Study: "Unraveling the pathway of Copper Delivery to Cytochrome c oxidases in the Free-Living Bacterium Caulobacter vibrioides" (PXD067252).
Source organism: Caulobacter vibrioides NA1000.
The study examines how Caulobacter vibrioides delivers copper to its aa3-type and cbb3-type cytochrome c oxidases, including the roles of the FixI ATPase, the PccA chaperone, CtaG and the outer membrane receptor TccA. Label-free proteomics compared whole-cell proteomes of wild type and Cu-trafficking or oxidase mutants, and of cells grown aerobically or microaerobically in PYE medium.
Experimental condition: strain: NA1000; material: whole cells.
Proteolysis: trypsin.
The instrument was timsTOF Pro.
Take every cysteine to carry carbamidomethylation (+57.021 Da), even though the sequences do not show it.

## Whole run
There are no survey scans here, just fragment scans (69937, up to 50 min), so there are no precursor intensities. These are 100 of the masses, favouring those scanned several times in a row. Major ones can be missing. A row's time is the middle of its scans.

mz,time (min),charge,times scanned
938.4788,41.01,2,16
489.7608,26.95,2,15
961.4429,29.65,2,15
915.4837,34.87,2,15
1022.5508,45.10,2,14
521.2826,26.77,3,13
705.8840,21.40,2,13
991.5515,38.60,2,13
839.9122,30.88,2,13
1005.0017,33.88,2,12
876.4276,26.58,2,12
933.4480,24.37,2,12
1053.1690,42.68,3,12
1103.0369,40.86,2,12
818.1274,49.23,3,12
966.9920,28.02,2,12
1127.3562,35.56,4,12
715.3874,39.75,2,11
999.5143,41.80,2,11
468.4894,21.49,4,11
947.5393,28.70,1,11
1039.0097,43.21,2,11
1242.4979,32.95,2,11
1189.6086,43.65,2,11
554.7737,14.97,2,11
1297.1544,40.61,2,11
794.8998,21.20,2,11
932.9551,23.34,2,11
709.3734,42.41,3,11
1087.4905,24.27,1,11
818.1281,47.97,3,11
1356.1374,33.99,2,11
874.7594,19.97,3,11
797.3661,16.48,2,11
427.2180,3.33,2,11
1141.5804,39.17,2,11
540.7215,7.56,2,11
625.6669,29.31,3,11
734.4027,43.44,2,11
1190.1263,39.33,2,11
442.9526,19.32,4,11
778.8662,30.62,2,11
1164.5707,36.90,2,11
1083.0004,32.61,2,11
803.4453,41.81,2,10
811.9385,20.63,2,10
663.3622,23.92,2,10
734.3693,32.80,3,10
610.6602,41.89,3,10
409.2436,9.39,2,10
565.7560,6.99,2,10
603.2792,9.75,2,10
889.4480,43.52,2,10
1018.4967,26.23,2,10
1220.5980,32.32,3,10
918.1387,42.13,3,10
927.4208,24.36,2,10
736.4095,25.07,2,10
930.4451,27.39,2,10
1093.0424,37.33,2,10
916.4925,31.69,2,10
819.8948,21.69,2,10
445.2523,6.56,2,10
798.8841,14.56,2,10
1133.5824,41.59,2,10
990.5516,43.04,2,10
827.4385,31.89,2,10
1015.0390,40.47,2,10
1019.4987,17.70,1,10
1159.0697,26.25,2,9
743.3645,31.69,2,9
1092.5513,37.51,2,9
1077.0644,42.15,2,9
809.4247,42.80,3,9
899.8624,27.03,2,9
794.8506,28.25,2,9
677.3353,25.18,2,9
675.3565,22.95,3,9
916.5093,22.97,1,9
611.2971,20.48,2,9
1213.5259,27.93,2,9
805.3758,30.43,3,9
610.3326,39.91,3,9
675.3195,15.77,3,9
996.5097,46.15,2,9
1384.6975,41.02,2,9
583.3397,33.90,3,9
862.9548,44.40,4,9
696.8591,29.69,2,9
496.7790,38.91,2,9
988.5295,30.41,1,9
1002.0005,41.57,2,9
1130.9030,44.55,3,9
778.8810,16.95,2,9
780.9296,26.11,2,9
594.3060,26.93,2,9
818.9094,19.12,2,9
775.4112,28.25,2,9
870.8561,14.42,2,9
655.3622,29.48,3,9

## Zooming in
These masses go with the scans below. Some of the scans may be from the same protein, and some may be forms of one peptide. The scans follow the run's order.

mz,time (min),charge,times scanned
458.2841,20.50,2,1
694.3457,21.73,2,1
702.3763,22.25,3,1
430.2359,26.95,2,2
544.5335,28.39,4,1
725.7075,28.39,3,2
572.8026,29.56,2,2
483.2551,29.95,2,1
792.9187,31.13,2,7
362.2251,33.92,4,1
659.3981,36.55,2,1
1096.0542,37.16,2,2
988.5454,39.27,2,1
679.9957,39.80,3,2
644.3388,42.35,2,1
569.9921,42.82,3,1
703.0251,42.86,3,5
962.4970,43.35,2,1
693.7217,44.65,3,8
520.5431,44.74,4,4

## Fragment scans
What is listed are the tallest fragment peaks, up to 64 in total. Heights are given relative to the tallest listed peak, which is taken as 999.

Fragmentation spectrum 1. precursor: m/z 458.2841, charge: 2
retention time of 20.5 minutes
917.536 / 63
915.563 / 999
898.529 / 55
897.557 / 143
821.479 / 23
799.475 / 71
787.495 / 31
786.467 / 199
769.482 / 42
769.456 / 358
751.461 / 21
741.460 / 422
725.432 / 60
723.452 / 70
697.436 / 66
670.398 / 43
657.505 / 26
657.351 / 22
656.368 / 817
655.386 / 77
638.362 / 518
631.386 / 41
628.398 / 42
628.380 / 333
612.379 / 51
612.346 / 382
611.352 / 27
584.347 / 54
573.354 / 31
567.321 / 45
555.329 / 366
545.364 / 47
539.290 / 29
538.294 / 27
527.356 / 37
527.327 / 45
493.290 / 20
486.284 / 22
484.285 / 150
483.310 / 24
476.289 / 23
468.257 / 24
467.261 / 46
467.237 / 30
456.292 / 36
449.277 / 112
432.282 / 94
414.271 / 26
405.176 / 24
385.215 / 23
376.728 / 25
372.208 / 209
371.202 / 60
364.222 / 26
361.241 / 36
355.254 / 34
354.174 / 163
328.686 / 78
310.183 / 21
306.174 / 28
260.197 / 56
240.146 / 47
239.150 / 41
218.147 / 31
Fragment assignments: 239.150 b2-NH3; 260.197 y2; 328.686 b6²⁺; 354.174 b3-NH3; 361.241 y3; 371.202 b3; 385.215 RDL internal; 414.271 y4-H2O; 432.282 y4; 449.277 p-H2O²⁺; 456.292 a4; 467.261 b4-NH3; 484.285 b4; 527.327 a5; 527.356 y5-H2O; 538.294 b5-NH3; 545.364 y5; 555.329 b5; 628.380 a6; 638.362 b6-H2O; 656.368 b6; 741.460 a7; 769.456 b7; 799.475 y7-NH3; 915.563 p
Rank 1: VRDLATLK, 99%
Protein: DNA polymerase I (polA, A0A0H3CCK5)

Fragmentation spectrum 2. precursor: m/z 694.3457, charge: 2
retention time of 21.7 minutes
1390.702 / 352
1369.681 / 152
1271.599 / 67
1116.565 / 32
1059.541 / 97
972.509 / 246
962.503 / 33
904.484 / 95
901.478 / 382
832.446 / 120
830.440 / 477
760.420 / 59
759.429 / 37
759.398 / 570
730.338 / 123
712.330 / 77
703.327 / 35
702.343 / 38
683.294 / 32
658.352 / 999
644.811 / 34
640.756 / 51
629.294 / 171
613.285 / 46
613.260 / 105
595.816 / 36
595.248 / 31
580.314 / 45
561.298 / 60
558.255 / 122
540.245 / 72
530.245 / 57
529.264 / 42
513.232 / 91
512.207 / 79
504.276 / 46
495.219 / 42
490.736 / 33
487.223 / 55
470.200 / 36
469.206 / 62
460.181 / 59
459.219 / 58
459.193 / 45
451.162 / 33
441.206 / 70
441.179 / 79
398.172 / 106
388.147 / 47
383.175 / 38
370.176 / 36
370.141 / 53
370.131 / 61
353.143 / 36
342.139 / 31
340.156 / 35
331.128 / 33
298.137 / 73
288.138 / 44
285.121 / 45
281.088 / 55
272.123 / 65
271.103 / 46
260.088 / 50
Fragment assignments: 260.088 DGS internal; 272.123 b3; 331.128 DGSA internal; 398.172 b5-H2O; 459.219 a6; 469.206 b6-H2O; 487.223 b6; 504.276 y4; 540.245 b7-H2O; 558.255 b7; 561.298 y5; 629.294 b8; 644.811 y14²⁺; 658.352 y6; 702.343 a9; 712.330 b9-H2O; 730.338 b9; 759.398 y7; 830.440 y8; 901.478 y9; 972.509 y10; 1059.541 y11; 1116.565 y12; 1271.599 y14-NH3
Rank 1: VGDGSAAATPGTLDR, 99%
Protein: DNA polymerase I (polA, A0A0H3CCK5)

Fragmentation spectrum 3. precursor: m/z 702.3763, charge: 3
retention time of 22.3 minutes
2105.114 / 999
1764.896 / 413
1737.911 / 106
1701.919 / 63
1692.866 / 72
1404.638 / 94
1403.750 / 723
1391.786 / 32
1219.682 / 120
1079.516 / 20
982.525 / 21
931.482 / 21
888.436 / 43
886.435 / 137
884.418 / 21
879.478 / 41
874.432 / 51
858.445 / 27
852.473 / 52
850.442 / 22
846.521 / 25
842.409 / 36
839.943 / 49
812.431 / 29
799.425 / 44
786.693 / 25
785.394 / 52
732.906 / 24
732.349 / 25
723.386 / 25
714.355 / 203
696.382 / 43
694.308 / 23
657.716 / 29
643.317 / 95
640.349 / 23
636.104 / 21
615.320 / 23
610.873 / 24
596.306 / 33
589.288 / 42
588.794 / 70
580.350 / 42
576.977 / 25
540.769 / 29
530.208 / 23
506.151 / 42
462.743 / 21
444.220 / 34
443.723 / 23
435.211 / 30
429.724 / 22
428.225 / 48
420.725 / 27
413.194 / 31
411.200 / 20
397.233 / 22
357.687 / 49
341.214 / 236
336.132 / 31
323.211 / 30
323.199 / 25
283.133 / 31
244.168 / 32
Fragment assignments: 244.168 y2; 323.211 y3-H2O; 341.214 y3; 411.200 b4-NH3; 428.225 b4; 435.211 b10-NH3²⁺; 443.723 b10²⁺; 580.350 y6; 615.320 a7; 643.317 b7; 696.382 y14²⁺; 714.355 b8; 723.386 y15-NH3²⁺; 785.394 b9; 858.445 a10; 874.432 b19-NH3²⁺; 886.435 b10; 888.436 y19-NH3²⁺; 931.482 b20²⁺; 1219.682 y12; 1391.786 y14; 1764.896 b19; 2105.114 p
Rank 1: RVGDGSAAATPGTLDRPAAPPK, 90%
Protein: DNA polymerase I (polA, A0A0H3CCK5)

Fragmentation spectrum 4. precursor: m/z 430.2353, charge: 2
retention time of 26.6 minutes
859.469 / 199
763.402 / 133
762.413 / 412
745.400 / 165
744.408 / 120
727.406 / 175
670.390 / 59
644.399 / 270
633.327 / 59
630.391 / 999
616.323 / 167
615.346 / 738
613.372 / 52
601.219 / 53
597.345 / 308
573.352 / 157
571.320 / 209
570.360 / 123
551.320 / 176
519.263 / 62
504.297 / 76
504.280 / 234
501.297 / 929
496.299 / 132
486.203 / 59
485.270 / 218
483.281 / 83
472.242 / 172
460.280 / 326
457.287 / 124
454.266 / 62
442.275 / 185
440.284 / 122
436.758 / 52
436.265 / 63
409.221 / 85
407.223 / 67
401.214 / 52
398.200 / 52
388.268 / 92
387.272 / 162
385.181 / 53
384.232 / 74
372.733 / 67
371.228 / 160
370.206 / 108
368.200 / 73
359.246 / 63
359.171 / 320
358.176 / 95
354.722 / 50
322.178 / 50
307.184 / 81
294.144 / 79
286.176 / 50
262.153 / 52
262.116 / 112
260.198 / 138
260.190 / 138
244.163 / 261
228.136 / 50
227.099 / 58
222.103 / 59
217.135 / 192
Fragment assignments: 217.135 a2; 244.163 y2; 359.171 b3; 370.206 y4-H2O; 615.346 y6; 744.408 y7-H2O; 762.413 y7; 859.469 p
Rank 1: PFNLGSPK, 95%
Protein: DNA polymerase I (polA, A0A0H3CCK5)

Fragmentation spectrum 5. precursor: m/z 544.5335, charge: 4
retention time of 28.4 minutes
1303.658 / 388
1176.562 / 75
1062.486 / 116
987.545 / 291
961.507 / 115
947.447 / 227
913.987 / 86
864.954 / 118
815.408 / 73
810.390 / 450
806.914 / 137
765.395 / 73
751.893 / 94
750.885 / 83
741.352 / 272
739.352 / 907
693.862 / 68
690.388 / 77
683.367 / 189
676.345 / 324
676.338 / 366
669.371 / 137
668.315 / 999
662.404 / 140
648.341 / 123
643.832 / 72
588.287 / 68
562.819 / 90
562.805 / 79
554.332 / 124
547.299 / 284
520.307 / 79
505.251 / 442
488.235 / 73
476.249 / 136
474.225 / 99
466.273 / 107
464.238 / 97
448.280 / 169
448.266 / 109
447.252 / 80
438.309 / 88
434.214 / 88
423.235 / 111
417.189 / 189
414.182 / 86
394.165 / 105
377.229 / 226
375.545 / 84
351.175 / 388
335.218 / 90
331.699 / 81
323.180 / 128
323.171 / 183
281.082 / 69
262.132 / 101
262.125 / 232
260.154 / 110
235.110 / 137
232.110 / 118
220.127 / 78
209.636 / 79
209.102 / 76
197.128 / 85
Fragment assignments: 197.128 PV internal; 209.102 y3-NH3²⁺; 323.180 a4; 351.175 b4; 417.189 y3-NH3; 434.214 y3; 438.309 PVKI internal; 474.225 y8²⁺; 488.235 y4-NH3; 505.251 y4; 547.299 b6; 588.287 y10²⁺; 648.341 a7; 668.315 y5; 676.338 b7; 683.367 b13²⁺; 690.388 PVKIDH internal; 739.352 y6; 810.390 y7; 947.447 y8; 1062.486 y9; 1303.658 y11
Rank 1: AAAHPVEPVKIDHAAYACVR, 99%
Protein: DNA polymerase I (polA, A0A0H3CCK5)

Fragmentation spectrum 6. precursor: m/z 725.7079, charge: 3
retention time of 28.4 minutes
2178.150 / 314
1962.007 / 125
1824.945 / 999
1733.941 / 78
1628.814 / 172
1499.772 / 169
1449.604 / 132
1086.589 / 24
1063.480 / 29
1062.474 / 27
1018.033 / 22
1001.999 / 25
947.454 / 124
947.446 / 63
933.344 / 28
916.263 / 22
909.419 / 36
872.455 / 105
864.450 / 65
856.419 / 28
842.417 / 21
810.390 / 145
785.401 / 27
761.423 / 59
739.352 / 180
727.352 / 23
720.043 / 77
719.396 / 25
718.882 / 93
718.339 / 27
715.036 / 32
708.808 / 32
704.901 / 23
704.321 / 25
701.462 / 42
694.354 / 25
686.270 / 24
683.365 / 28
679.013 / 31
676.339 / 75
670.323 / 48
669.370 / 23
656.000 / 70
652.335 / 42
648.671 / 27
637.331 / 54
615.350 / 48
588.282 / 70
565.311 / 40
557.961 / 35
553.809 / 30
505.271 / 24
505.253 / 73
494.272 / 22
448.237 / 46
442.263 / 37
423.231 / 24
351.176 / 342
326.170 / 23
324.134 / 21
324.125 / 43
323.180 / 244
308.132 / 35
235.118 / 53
The same neutral mass as scan 5, in a different charge state and at about the same time. Shared peaks include scan 5's b7, b13²⁺, y4, y6, y7, y8, y9 and y10²⁺.
Fragment assignments: 235.118 HP internal; 323.180 a4; 326.170 PVE internal; 351.176 b4; 494.272 KIDH internal; 505.253 y4; 588.282 y10²⁺; 652.335 y11²⁺; 676.339 b7; 683.365 b13²⁺; 718.882 b14²⁺; 739.352 y6; 810.390 y7; 864.450 y15²⁺; 872.455 b9; 947.454 y8; 1062.474 y9; 1063.480 y9 13C; 1499.772 y13; 1628.814 y14; 1824.945 y16; 1962.007 y17
Rank 1: AAAHPVEPVKIDHAAYACVR, 99%
Protein: DNA polymerase I (polA, A0A0H3CCK5)

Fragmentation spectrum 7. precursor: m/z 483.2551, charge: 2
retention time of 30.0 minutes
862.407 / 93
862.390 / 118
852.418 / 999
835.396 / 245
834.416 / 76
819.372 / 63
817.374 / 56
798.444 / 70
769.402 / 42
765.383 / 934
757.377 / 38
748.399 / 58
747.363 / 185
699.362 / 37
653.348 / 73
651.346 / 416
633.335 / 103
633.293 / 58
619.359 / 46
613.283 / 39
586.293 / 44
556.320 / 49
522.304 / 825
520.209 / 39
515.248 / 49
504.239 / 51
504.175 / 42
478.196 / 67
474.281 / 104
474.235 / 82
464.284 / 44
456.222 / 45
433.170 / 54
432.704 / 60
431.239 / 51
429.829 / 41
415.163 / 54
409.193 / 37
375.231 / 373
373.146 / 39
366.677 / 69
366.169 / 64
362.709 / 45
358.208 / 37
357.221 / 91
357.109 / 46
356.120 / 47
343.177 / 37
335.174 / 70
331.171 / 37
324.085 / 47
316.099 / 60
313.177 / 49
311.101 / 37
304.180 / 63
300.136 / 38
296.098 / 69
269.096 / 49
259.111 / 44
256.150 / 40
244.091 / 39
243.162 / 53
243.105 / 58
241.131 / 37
Fragment assignments: 244.091 NE internal; 357.221 y3-H2O; 358.208 y3-NH3; 375.231 y3; 522.304 y4; 633.335 y5-H2O; 651.346 y5; 765.383 y6; 834.416 y7-H2O; 835.396 y7-NH3; 852.418 y7
Rank 1: LSNEFSLR, 99%
Protein: DNA polymerase I (polA, A0A0H3CCK5)

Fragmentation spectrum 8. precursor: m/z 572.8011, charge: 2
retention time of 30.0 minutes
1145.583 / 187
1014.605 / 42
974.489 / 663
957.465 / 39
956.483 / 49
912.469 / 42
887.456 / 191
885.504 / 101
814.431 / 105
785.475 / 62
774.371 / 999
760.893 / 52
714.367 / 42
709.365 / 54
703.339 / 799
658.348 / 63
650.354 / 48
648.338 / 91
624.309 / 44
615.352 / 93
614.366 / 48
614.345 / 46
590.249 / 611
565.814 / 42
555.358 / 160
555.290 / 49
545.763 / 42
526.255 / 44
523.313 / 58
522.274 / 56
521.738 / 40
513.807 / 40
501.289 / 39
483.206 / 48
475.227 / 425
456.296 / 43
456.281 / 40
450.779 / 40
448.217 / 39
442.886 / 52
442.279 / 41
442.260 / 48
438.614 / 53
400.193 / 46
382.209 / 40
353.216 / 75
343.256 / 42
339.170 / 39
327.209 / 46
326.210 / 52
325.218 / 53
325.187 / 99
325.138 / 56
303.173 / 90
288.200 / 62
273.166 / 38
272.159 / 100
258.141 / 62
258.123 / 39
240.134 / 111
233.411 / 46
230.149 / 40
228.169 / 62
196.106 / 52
Fragment assignments: 230.149 a3; 240.134 b3-H2O; 258.141 b3; 272.159 SLA internal; 303.173 y3; 353.216 b4-H2O; 400.193 y4-H2O; 442.260 b5; 475.227 y5; 555.358 b6; 590.249 y6; 703.339 y7; 774.371 y8; 887.456 y9; 956.483 y10-H2O; 957.465 y10-NH3; 974.489 y10
Rank 1: AVSLALDGDAGR, 99%
Protein: DUF4345 domain-containing protein (CCNA_00724, A0A0H3C7N0)

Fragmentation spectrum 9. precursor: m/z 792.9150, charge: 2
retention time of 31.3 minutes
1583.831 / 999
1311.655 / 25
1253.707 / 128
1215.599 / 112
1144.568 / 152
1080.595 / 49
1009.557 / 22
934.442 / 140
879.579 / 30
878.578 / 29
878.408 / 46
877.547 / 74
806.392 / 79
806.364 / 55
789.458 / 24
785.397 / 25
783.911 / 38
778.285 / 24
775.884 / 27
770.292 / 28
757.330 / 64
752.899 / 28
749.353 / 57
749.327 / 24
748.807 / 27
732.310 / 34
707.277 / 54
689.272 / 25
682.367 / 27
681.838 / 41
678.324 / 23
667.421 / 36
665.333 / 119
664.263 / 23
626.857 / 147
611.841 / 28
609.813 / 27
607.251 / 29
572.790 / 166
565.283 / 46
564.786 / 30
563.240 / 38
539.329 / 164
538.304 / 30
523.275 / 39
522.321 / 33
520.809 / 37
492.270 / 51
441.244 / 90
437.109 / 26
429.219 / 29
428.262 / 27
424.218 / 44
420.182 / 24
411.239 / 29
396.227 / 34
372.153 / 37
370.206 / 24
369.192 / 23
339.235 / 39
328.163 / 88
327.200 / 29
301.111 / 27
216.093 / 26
Fragment assignments: 370.206 b4; 424.218 b5-NH3; 441.244 b5; 538.304 b6; 572.790 y11²⁺; 665.333 y13²⁺; 678.324 y6; 749.353 y7; 783.911 p-H2O²⁺; 806.392 y8; 934.442 y9; 1144.568 y11; 1215.599 y12; 1311.655 y13-H2O
Rank 1: AAINAPIQGAAADVM(ox)R, 99%
Protein: DNA polymerase I (polA, A0A0H3CCK5)

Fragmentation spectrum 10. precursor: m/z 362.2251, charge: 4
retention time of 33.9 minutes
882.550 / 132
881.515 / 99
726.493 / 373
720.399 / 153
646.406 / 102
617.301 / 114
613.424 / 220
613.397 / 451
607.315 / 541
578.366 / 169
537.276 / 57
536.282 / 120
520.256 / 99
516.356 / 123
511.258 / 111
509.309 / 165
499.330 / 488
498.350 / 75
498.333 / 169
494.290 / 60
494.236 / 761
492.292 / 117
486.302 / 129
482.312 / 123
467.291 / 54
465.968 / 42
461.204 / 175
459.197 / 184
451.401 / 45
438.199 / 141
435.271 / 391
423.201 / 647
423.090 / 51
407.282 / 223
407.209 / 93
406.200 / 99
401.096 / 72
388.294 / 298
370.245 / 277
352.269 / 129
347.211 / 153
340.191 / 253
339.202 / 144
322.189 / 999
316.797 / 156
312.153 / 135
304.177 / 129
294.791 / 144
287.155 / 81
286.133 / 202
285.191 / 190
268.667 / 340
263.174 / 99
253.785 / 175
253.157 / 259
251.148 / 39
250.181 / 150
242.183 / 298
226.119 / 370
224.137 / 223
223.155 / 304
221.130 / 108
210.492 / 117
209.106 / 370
Fragment assignments: 388.294 y3; 435.271 b4; 499.330 y4-NH3; 516.356 y4; 613.397 y5; 720.399 b7; 726.493 y6; 881.515 y8-NH3
Rank 1: LLAHIGDIPQLKK, 90%
Protein: DNA polymerase I (polA, A0A0H3CCK5)

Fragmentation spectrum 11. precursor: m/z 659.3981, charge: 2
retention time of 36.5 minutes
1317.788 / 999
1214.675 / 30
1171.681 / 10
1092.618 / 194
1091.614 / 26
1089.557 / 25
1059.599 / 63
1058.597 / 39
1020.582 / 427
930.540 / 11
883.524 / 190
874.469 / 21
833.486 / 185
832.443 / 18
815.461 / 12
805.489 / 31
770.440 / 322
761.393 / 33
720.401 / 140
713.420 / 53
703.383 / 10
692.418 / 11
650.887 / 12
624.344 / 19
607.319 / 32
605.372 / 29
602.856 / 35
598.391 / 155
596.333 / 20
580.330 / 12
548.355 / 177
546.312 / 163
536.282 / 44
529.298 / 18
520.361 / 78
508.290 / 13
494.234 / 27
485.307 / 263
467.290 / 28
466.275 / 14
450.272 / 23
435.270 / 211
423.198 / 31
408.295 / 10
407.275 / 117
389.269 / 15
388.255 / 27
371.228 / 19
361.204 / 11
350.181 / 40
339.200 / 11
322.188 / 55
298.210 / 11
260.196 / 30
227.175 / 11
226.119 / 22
Relative to scan 10, this peptide measures about 128.09 Da lighter. Shared peaks include that scan's b4 and b7. Shifted by that mass: that scan's y4 to 388.255 (y3 here), y5 to 485.307 (y4 here), y6 to 598.391 (y5 here).
Fragment assignments: 226.119 PQ internal; 227.175 b2; 260.196 y2; 298.210 b3; 322.188 LAH internal; 339.200 IPQ internal; 371.228 y3-NH3; 388.255 y3; 407.275 a4; 423.198 HIGD internal; 435.270 b4; 485.307 y4; 520.361 a5; 546.312 y10²⁺; 548.355 b5; 598.391 y5; 602.856 y11²⁺; 605.372 b6; 650.887 p-NH3²⁺; 713.420 y6; 720.401 b7; 770.440 y7; 805.489 a8; 833.486 b8; 883.524 y8; 930.540 b9; 1020.582 y9; 1058.597 b10; 1091.614 y10; 1171.681 b11; 1317.788 p
Rank 1: LLAHIGDIPQLK, 99%
Protein: DNA polymerase I (polA, A0A0H3CCK5)

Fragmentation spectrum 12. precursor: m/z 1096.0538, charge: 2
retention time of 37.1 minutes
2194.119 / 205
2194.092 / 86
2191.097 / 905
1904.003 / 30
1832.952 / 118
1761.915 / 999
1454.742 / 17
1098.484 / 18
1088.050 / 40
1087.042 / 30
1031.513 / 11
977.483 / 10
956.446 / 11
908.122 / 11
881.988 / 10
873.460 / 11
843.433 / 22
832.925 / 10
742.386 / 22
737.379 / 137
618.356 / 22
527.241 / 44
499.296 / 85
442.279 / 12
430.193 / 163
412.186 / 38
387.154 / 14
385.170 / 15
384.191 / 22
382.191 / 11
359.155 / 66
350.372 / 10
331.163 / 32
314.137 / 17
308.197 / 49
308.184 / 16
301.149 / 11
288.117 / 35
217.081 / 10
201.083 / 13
Fragment assignments: 217.081 b2; 288.117 b3; 308.197 PPL internal; 331.163 a4; 359.155 b4; 412.186 b5-H2O; 430.193 b5; 442.279 y4; 499.296 y5; 527.241 b6; 737.379 b8; 742.386 y7; 832.925 y16²⁺; 843.433 y8; 1087.042 p-H2O²⁺; 1454.742 y14; 1761.915 y17; 1832.952 y18; 1904.003 y19; 2191.097 p
Rank 1: TDAAAPPLPNASELTQDGPAVR, 90%
Protein: DNA polymerase I (polA, A0A0H3CCK5)

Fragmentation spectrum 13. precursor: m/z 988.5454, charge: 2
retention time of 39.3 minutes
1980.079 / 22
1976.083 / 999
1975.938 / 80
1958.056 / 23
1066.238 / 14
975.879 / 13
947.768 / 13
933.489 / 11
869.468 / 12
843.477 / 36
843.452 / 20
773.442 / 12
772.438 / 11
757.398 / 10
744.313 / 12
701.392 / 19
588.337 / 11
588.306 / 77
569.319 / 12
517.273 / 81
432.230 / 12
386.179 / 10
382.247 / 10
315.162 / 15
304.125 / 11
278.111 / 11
Fragment assignments: 382.247 b4-H2O; 517.273 y5; 588.306 y6; 701.392 y7; 772.438 y8; 843.477 y9; 1976.083 p
Rank 1: LKGTYTENLIAAIAPSTGR, 90%
Protein: DNA polymerase I (polA, A0A0H3CCK5)

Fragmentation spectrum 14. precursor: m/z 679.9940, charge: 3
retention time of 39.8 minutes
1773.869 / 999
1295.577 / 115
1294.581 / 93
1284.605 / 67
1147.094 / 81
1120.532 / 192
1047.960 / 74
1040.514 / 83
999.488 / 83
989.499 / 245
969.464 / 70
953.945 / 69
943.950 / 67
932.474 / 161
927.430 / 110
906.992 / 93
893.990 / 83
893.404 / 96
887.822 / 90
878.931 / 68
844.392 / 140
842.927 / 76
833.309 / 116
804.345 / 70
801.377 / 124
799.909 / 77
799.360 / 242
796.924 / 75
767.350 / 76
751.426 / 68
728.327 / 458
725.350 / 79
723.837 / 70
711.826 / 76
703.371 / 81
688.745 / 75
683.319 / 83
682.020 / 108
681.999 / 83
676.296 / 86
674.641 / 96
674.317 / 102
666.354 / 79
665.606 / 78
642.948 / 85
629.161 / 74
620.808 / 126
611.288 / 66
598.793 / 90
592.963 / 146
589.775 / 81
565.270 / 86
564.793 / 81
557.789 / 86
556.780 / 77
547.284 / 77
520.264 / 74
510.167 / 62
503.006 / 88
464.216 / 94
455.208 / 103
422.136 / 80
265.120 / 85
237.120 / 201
Fragment assignments: 237.120 a2; 265.120 b2; 455.208 y8-H2O²⁺; 464.216 y8²⁺; 547.284 b9-H2O²⁺; 565.270 y5; 674.317 p-NH3³⁺; 728.327 y6; 799.360 y7; 844.392 b6; 878.931 y15-NH3²⁺; 927.430 y8; 1040.514 y9; 1773.869 y15
Rank 1: TYFERFPGIQAYMDATK, 90%
Protein: DNA polymerase I (polA, A0A0H3CCK5)

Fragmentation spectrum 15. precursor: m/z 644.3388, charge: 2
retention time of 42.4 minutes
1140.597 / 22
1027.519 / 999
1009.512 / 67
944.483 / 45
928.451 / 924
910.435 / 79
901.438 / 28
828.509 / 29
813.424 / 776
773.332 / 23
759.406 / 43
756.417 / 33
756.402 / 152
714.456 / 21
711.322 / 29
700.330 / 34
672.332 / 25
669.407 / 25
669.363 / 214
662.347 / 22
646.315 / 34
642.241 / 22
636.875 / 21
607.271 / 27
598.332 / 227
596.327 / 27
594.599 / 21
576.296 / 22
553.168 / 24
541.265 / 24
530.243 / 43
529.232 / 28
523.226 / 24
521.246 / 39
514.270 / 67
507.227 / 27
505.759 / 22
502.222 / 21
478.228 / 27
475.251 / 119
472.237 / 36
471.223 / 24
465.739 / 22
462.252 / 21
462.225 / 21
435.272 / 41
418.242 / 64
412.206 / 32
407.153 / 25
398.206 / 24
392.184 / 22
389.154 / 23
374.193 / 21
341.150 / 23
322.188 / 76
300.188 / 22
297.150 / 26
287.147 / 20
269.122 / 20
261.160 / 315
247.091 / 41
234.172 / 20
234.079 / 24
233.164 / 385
Fragment assignments: 233.164 a2; 261.160 b2; 322.188 y2; 398.206 y7-H2O²⁺; 418.242 y3-NH3; 435.272 y3; 475.251 b4; 505.759 y9-NH3²⁺; 514.270 y9²⁺; 598.332 y4; 669.363 y5; 672.332 b7-H2O; 756.402 y6; 813.424 y7; 910.435 y8-H2O; 928.451 y8; 1009.512 y9-H2O; 1027.519 y9; 1140.597 y10
Rank 1: FLVDGSAYLFR, 99%
Protein: DNA polymerase I (polA, A0A0H3CCK5)

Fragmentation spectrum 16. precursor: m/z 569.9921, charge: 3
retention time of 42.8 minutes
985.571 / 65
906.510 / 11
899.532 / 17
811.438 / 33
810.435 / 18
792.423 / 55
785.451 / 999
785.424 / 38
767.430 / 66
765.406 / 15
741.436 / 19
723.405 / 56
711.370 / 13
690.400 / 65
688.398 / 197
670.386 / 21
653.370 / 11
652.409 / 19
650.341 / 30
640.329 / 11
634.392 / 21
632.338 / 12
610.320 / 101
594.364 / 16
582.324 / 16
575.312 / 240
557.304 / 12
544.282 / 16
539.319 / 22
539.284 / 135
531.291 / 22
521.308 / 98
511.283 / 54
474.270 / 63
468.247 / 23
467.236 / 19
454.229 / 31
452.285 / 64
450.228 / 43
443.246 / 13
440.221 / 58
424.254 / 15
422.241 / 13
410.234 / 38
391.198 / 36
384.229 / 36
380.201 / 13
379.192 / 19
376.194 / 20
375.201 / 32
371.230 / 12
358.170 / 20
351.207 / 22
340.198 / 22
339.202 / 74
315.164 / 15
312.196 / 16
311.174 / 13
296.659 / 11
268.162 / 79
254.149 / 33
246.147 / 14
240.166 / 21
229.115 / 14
Fragment assignments: 339.202 PAVA internal; 358.170 y3-NH3; 371.230 VALS internal; 375.201 y3; 384.229 y7-H2O²⁺; 440.221 b5; 452.285 PAVAL internal; 474.270 y4; 539.284 b6; 539.319 PAVALS internal; 557.304 y5-H2O; 575.312 y5; 582.324 a7; 610.320 b7; 670.386 y6-H2O; 688.398 y6; 723.405 b8; 767.430 y7-H2O; 785.451 y7; 792.423 b9-H2O; 810.435 b9; 985.571 y9
Rank 1: AAEPAVALSIPLTVEAR, 99%
Protein: DNA polymerase I (polA, A0A0H3CCK5)

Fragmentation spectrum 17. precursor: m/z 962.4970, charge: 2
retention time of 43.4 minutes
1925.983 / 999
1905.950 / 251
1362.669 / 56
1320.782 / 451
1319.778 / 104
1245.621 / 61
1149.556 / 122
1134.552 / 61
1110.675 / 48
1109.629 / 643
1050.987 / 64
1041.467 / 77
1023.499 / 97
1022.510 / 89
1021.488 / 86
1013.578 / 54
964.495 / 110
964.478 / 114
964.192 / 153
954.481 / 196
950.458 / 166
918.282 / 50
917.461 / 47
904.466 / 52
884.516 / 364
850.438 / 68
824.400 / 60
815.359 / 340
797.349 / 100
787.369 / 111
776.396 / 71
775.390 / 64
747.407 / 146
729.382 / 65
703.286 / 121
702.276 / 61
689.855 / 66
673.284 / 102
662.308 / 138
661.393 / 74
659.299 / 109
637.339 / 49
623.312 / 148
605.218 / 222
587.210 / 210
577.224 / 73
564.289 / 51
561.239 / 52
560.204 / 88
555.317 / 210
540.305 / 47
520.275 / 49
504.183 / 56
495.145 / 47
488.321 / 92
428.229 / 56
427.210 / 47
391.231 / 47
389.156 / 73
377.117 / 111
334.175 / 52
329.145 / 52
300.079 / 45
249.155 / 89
Fragment assignments: 389.156 b3; 488.321 y4; 504.183 b4; 555.317 y10²⁺; 577.224 a5; 587.210 b5-H2O; 605.218 b5; 702.276 b6; 787.369 a7; 797.349 b7-H2O; 815.359 b7; 884.516 y8; 1109.629 y10; 1319.778 y12
Rank 1: LDCDTPLPQPLDALTVR, 90%
Protein: DNA polymerase I (polA, A0A0H3CCK5)
Likely interfering peptide: IYGLDNVQAGEMLEFPK, charge 2, m/z 962.48; its peaks: 334.175 b3; 391.231 y3; 520.275 y4; 1149.556 y10; 1362.669 y12

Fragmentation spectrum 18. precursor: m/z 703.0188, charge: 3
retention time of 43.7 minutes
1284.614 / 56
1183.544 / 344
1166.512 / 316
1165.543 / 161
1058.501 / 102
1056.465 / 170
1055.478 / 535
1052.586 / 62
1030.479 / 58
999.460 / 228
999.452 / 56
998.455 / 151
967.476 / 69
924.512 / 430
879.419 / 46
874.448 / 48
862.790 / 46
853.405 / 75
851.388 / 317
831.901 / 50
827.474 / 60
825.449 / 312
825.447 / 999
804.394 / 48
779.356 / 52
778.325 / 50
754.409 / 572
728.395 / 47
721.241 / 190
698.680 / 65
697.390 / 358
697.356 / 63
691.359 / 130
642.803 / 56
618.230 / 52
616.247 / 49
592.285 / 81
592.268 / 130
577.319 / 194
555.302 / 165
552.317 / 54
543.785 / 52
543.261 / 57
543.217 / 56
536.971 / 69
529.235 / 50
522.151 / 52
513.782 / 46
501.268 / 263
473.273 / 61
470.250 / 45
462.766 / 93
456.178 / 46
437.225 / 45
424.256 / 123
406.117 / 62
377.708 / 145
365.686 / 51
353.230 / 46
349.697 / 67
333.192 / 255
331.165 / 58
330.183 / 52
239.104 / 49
Fragment assignments: 331.165 b3; 333.192 y2; 377.708 b8²⁺; 424.256 PVGAV internal; 462.766 b10²⁺; 473.273 a5; 501.268 b5; 552.317 PVGAVQ internal; 555.302 b12²⁺; 577.319 y4; 592.268 y9²⁺; 691.359 y5; 697.356 p-NH3³⁺; 697.390 b7; 754.409 b8; 825.447 b9; 851.388 y6; 879.419 b17-NH3²⁺; 924.512 b10; 998.455 y7; 999.452 y7 13C; 1052.586 b11; 1055.478 y8; 1166.512 y9-NH3; 1183.544 y9
Rank 1: KSDGLPVGAVQGFCNMLWK, 99%
Protein: DNA polymerase I (polA, A0A0H3CCK5)

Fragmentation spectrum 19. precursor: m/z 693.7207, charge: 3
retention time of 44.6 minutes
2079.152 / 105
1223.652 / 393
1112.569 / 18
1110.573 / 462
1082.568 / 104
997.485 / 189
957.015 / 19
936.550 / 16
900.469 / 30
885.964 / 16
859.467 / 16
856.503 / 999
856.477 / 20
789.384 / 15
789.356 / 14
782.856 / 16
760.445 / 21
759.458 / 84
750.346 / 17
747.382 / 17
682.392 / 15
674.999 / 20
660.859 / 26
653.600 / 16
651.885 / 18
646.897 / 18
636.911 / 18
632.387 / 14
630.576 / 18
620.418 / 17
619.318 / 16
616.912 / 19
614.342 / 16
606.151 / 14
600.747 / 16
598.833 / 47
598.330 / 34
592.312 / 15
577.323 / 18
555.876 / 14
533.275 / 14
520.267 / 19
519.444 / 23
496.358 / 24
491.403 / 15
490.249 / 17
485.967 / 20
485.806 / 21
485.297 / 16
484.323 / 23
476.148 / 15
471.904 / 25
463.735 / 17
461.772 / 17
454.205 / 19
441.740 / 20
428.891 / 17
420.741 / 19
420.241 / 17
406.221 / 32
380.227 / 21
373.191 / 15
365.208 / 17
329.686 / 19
Fragment assignments: 365.208 b3; 380.227 y6²⁺; 420.241 y7-NH3²⁺; 441.740 b8²⁺; 484.323 y4; 485.297 y8²⁺; 490.249 b9-H2O²⁺; 660.859 b12²⁺; 682.392 PQFPLV internal; 759.458 y6; 856.503 y7; 997.485 b9; 1082.568 a10; 1110.573 b10; 1223.652 b11; 2079.152 p
Rank 1: AHRPPPPEDLIPQFPLVR, 90%
Protein: DNA polymerase I (polA, A0A0H3CCK5)

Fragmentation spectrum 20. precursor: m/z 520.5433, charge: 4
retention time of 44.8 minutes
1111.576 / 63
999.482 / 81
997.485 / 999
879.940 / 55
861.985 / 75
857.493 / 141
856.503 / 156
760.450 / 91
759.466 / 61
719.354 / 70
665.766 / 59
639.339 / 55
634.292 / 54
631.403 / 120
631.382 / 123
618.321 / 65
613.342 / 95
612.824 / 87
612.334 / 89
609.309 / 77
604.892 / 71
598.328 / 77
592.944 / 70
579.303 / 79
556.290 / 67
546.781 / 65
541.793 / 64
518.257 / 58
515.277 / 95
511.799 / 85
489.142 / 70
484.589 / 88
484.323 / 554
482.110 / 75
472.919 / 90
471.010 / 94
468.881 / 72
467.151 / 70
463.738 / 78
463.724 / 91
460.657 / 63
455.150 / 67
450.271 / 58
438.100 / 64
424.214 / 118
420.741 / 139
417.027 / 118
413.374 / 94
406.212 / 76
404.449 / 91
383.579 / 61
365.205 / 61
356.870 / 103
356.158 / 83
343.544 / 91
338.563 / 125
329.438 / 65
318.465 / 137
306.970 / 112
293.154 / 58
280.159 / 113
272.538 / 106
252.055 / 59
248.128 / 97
Same neutral mass as scan 19, at another charge and at about the same time. The peaks in common include that scan's b3, b9, y4 and y7.
Fragment assignments: 280.159 b5²⁺; 365.205 b3; 484.323 y4; 518.257 PPPPE internal; 546.781 b10-H2O²⁺; 612.334 b11²⁺; 639.339 b6-NH3; 856.503 y7; 997.485 b9
Rank 1: AHRPPPPEDLIPQFPLVR, 90%
Protein: DNA polymerase I (polA, A0A0H3CCK5)

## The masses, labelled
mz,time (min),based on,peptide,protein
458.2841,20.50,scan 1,VRDLATLK,polA
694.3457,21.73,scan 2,VGDGSAAATPGTLDR,polA
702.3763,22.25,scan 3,RVGDGSAAATPGTLDRPAAPPK,polA
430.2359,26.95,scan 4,PFNLGSPK,polA
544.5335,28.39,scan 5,AAAHPVEPVKIDHAAYACVR,polA
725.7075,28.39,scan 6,AAAHPVEPVKIDHAAYACVR,polA
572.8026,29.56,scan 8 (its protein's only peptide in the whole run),AVSLALDGDAGR,DUF4345 domain-containing protein (A0A0H3C7N0) (rests on one peptide)
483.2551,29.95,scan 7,LSNEFSLR,polA
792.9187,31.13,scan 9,AAINAPIQGAAADVM(ox)R,polA
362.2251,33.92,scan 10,LLAHIGDIPQLKK,polA
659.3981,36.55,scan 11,LLAHIGDIPQLK,polA
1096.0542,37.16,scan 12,TDAAAPPLPNASELTQDGPAVR,polA
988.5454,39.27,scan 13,LKGTYTENLIAAIAPSTGR,polA
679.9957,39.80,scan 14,TYFERFPGIQAYMDATK,polA
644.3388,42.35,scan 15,FLVDGSAYLFR,polA
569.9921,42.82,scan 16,AAEPAVALSIPLTVEAR,polA
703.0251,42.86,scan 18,KSDGLPVGAVQGFCNMLWK,polA
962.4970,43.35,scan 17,LDCDTPLPQPLDALTVR,polA
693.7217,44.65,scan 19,AHRPPPPEDLIPQFPLVR,polA
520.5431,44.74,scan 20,AHRPPPPEDLIPQFPLVR,polA

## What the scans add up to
- Scans 1, 2, 3, 4, 5, 6, 7, 9, 10, 11, 12, 13, 14, 15, 16, 17, 18, 19 and 20: 17 peptides of DNA polymerase I (polA, A0A0H3CCK5). These scans cover residues 2-23, 25-35, 46-64, 98-115, 265-281, 303-324, 339-364, 586-593, 608-615, 667-685, 744-756, 821-837, 873-888 and 938-954 of its 963 residues.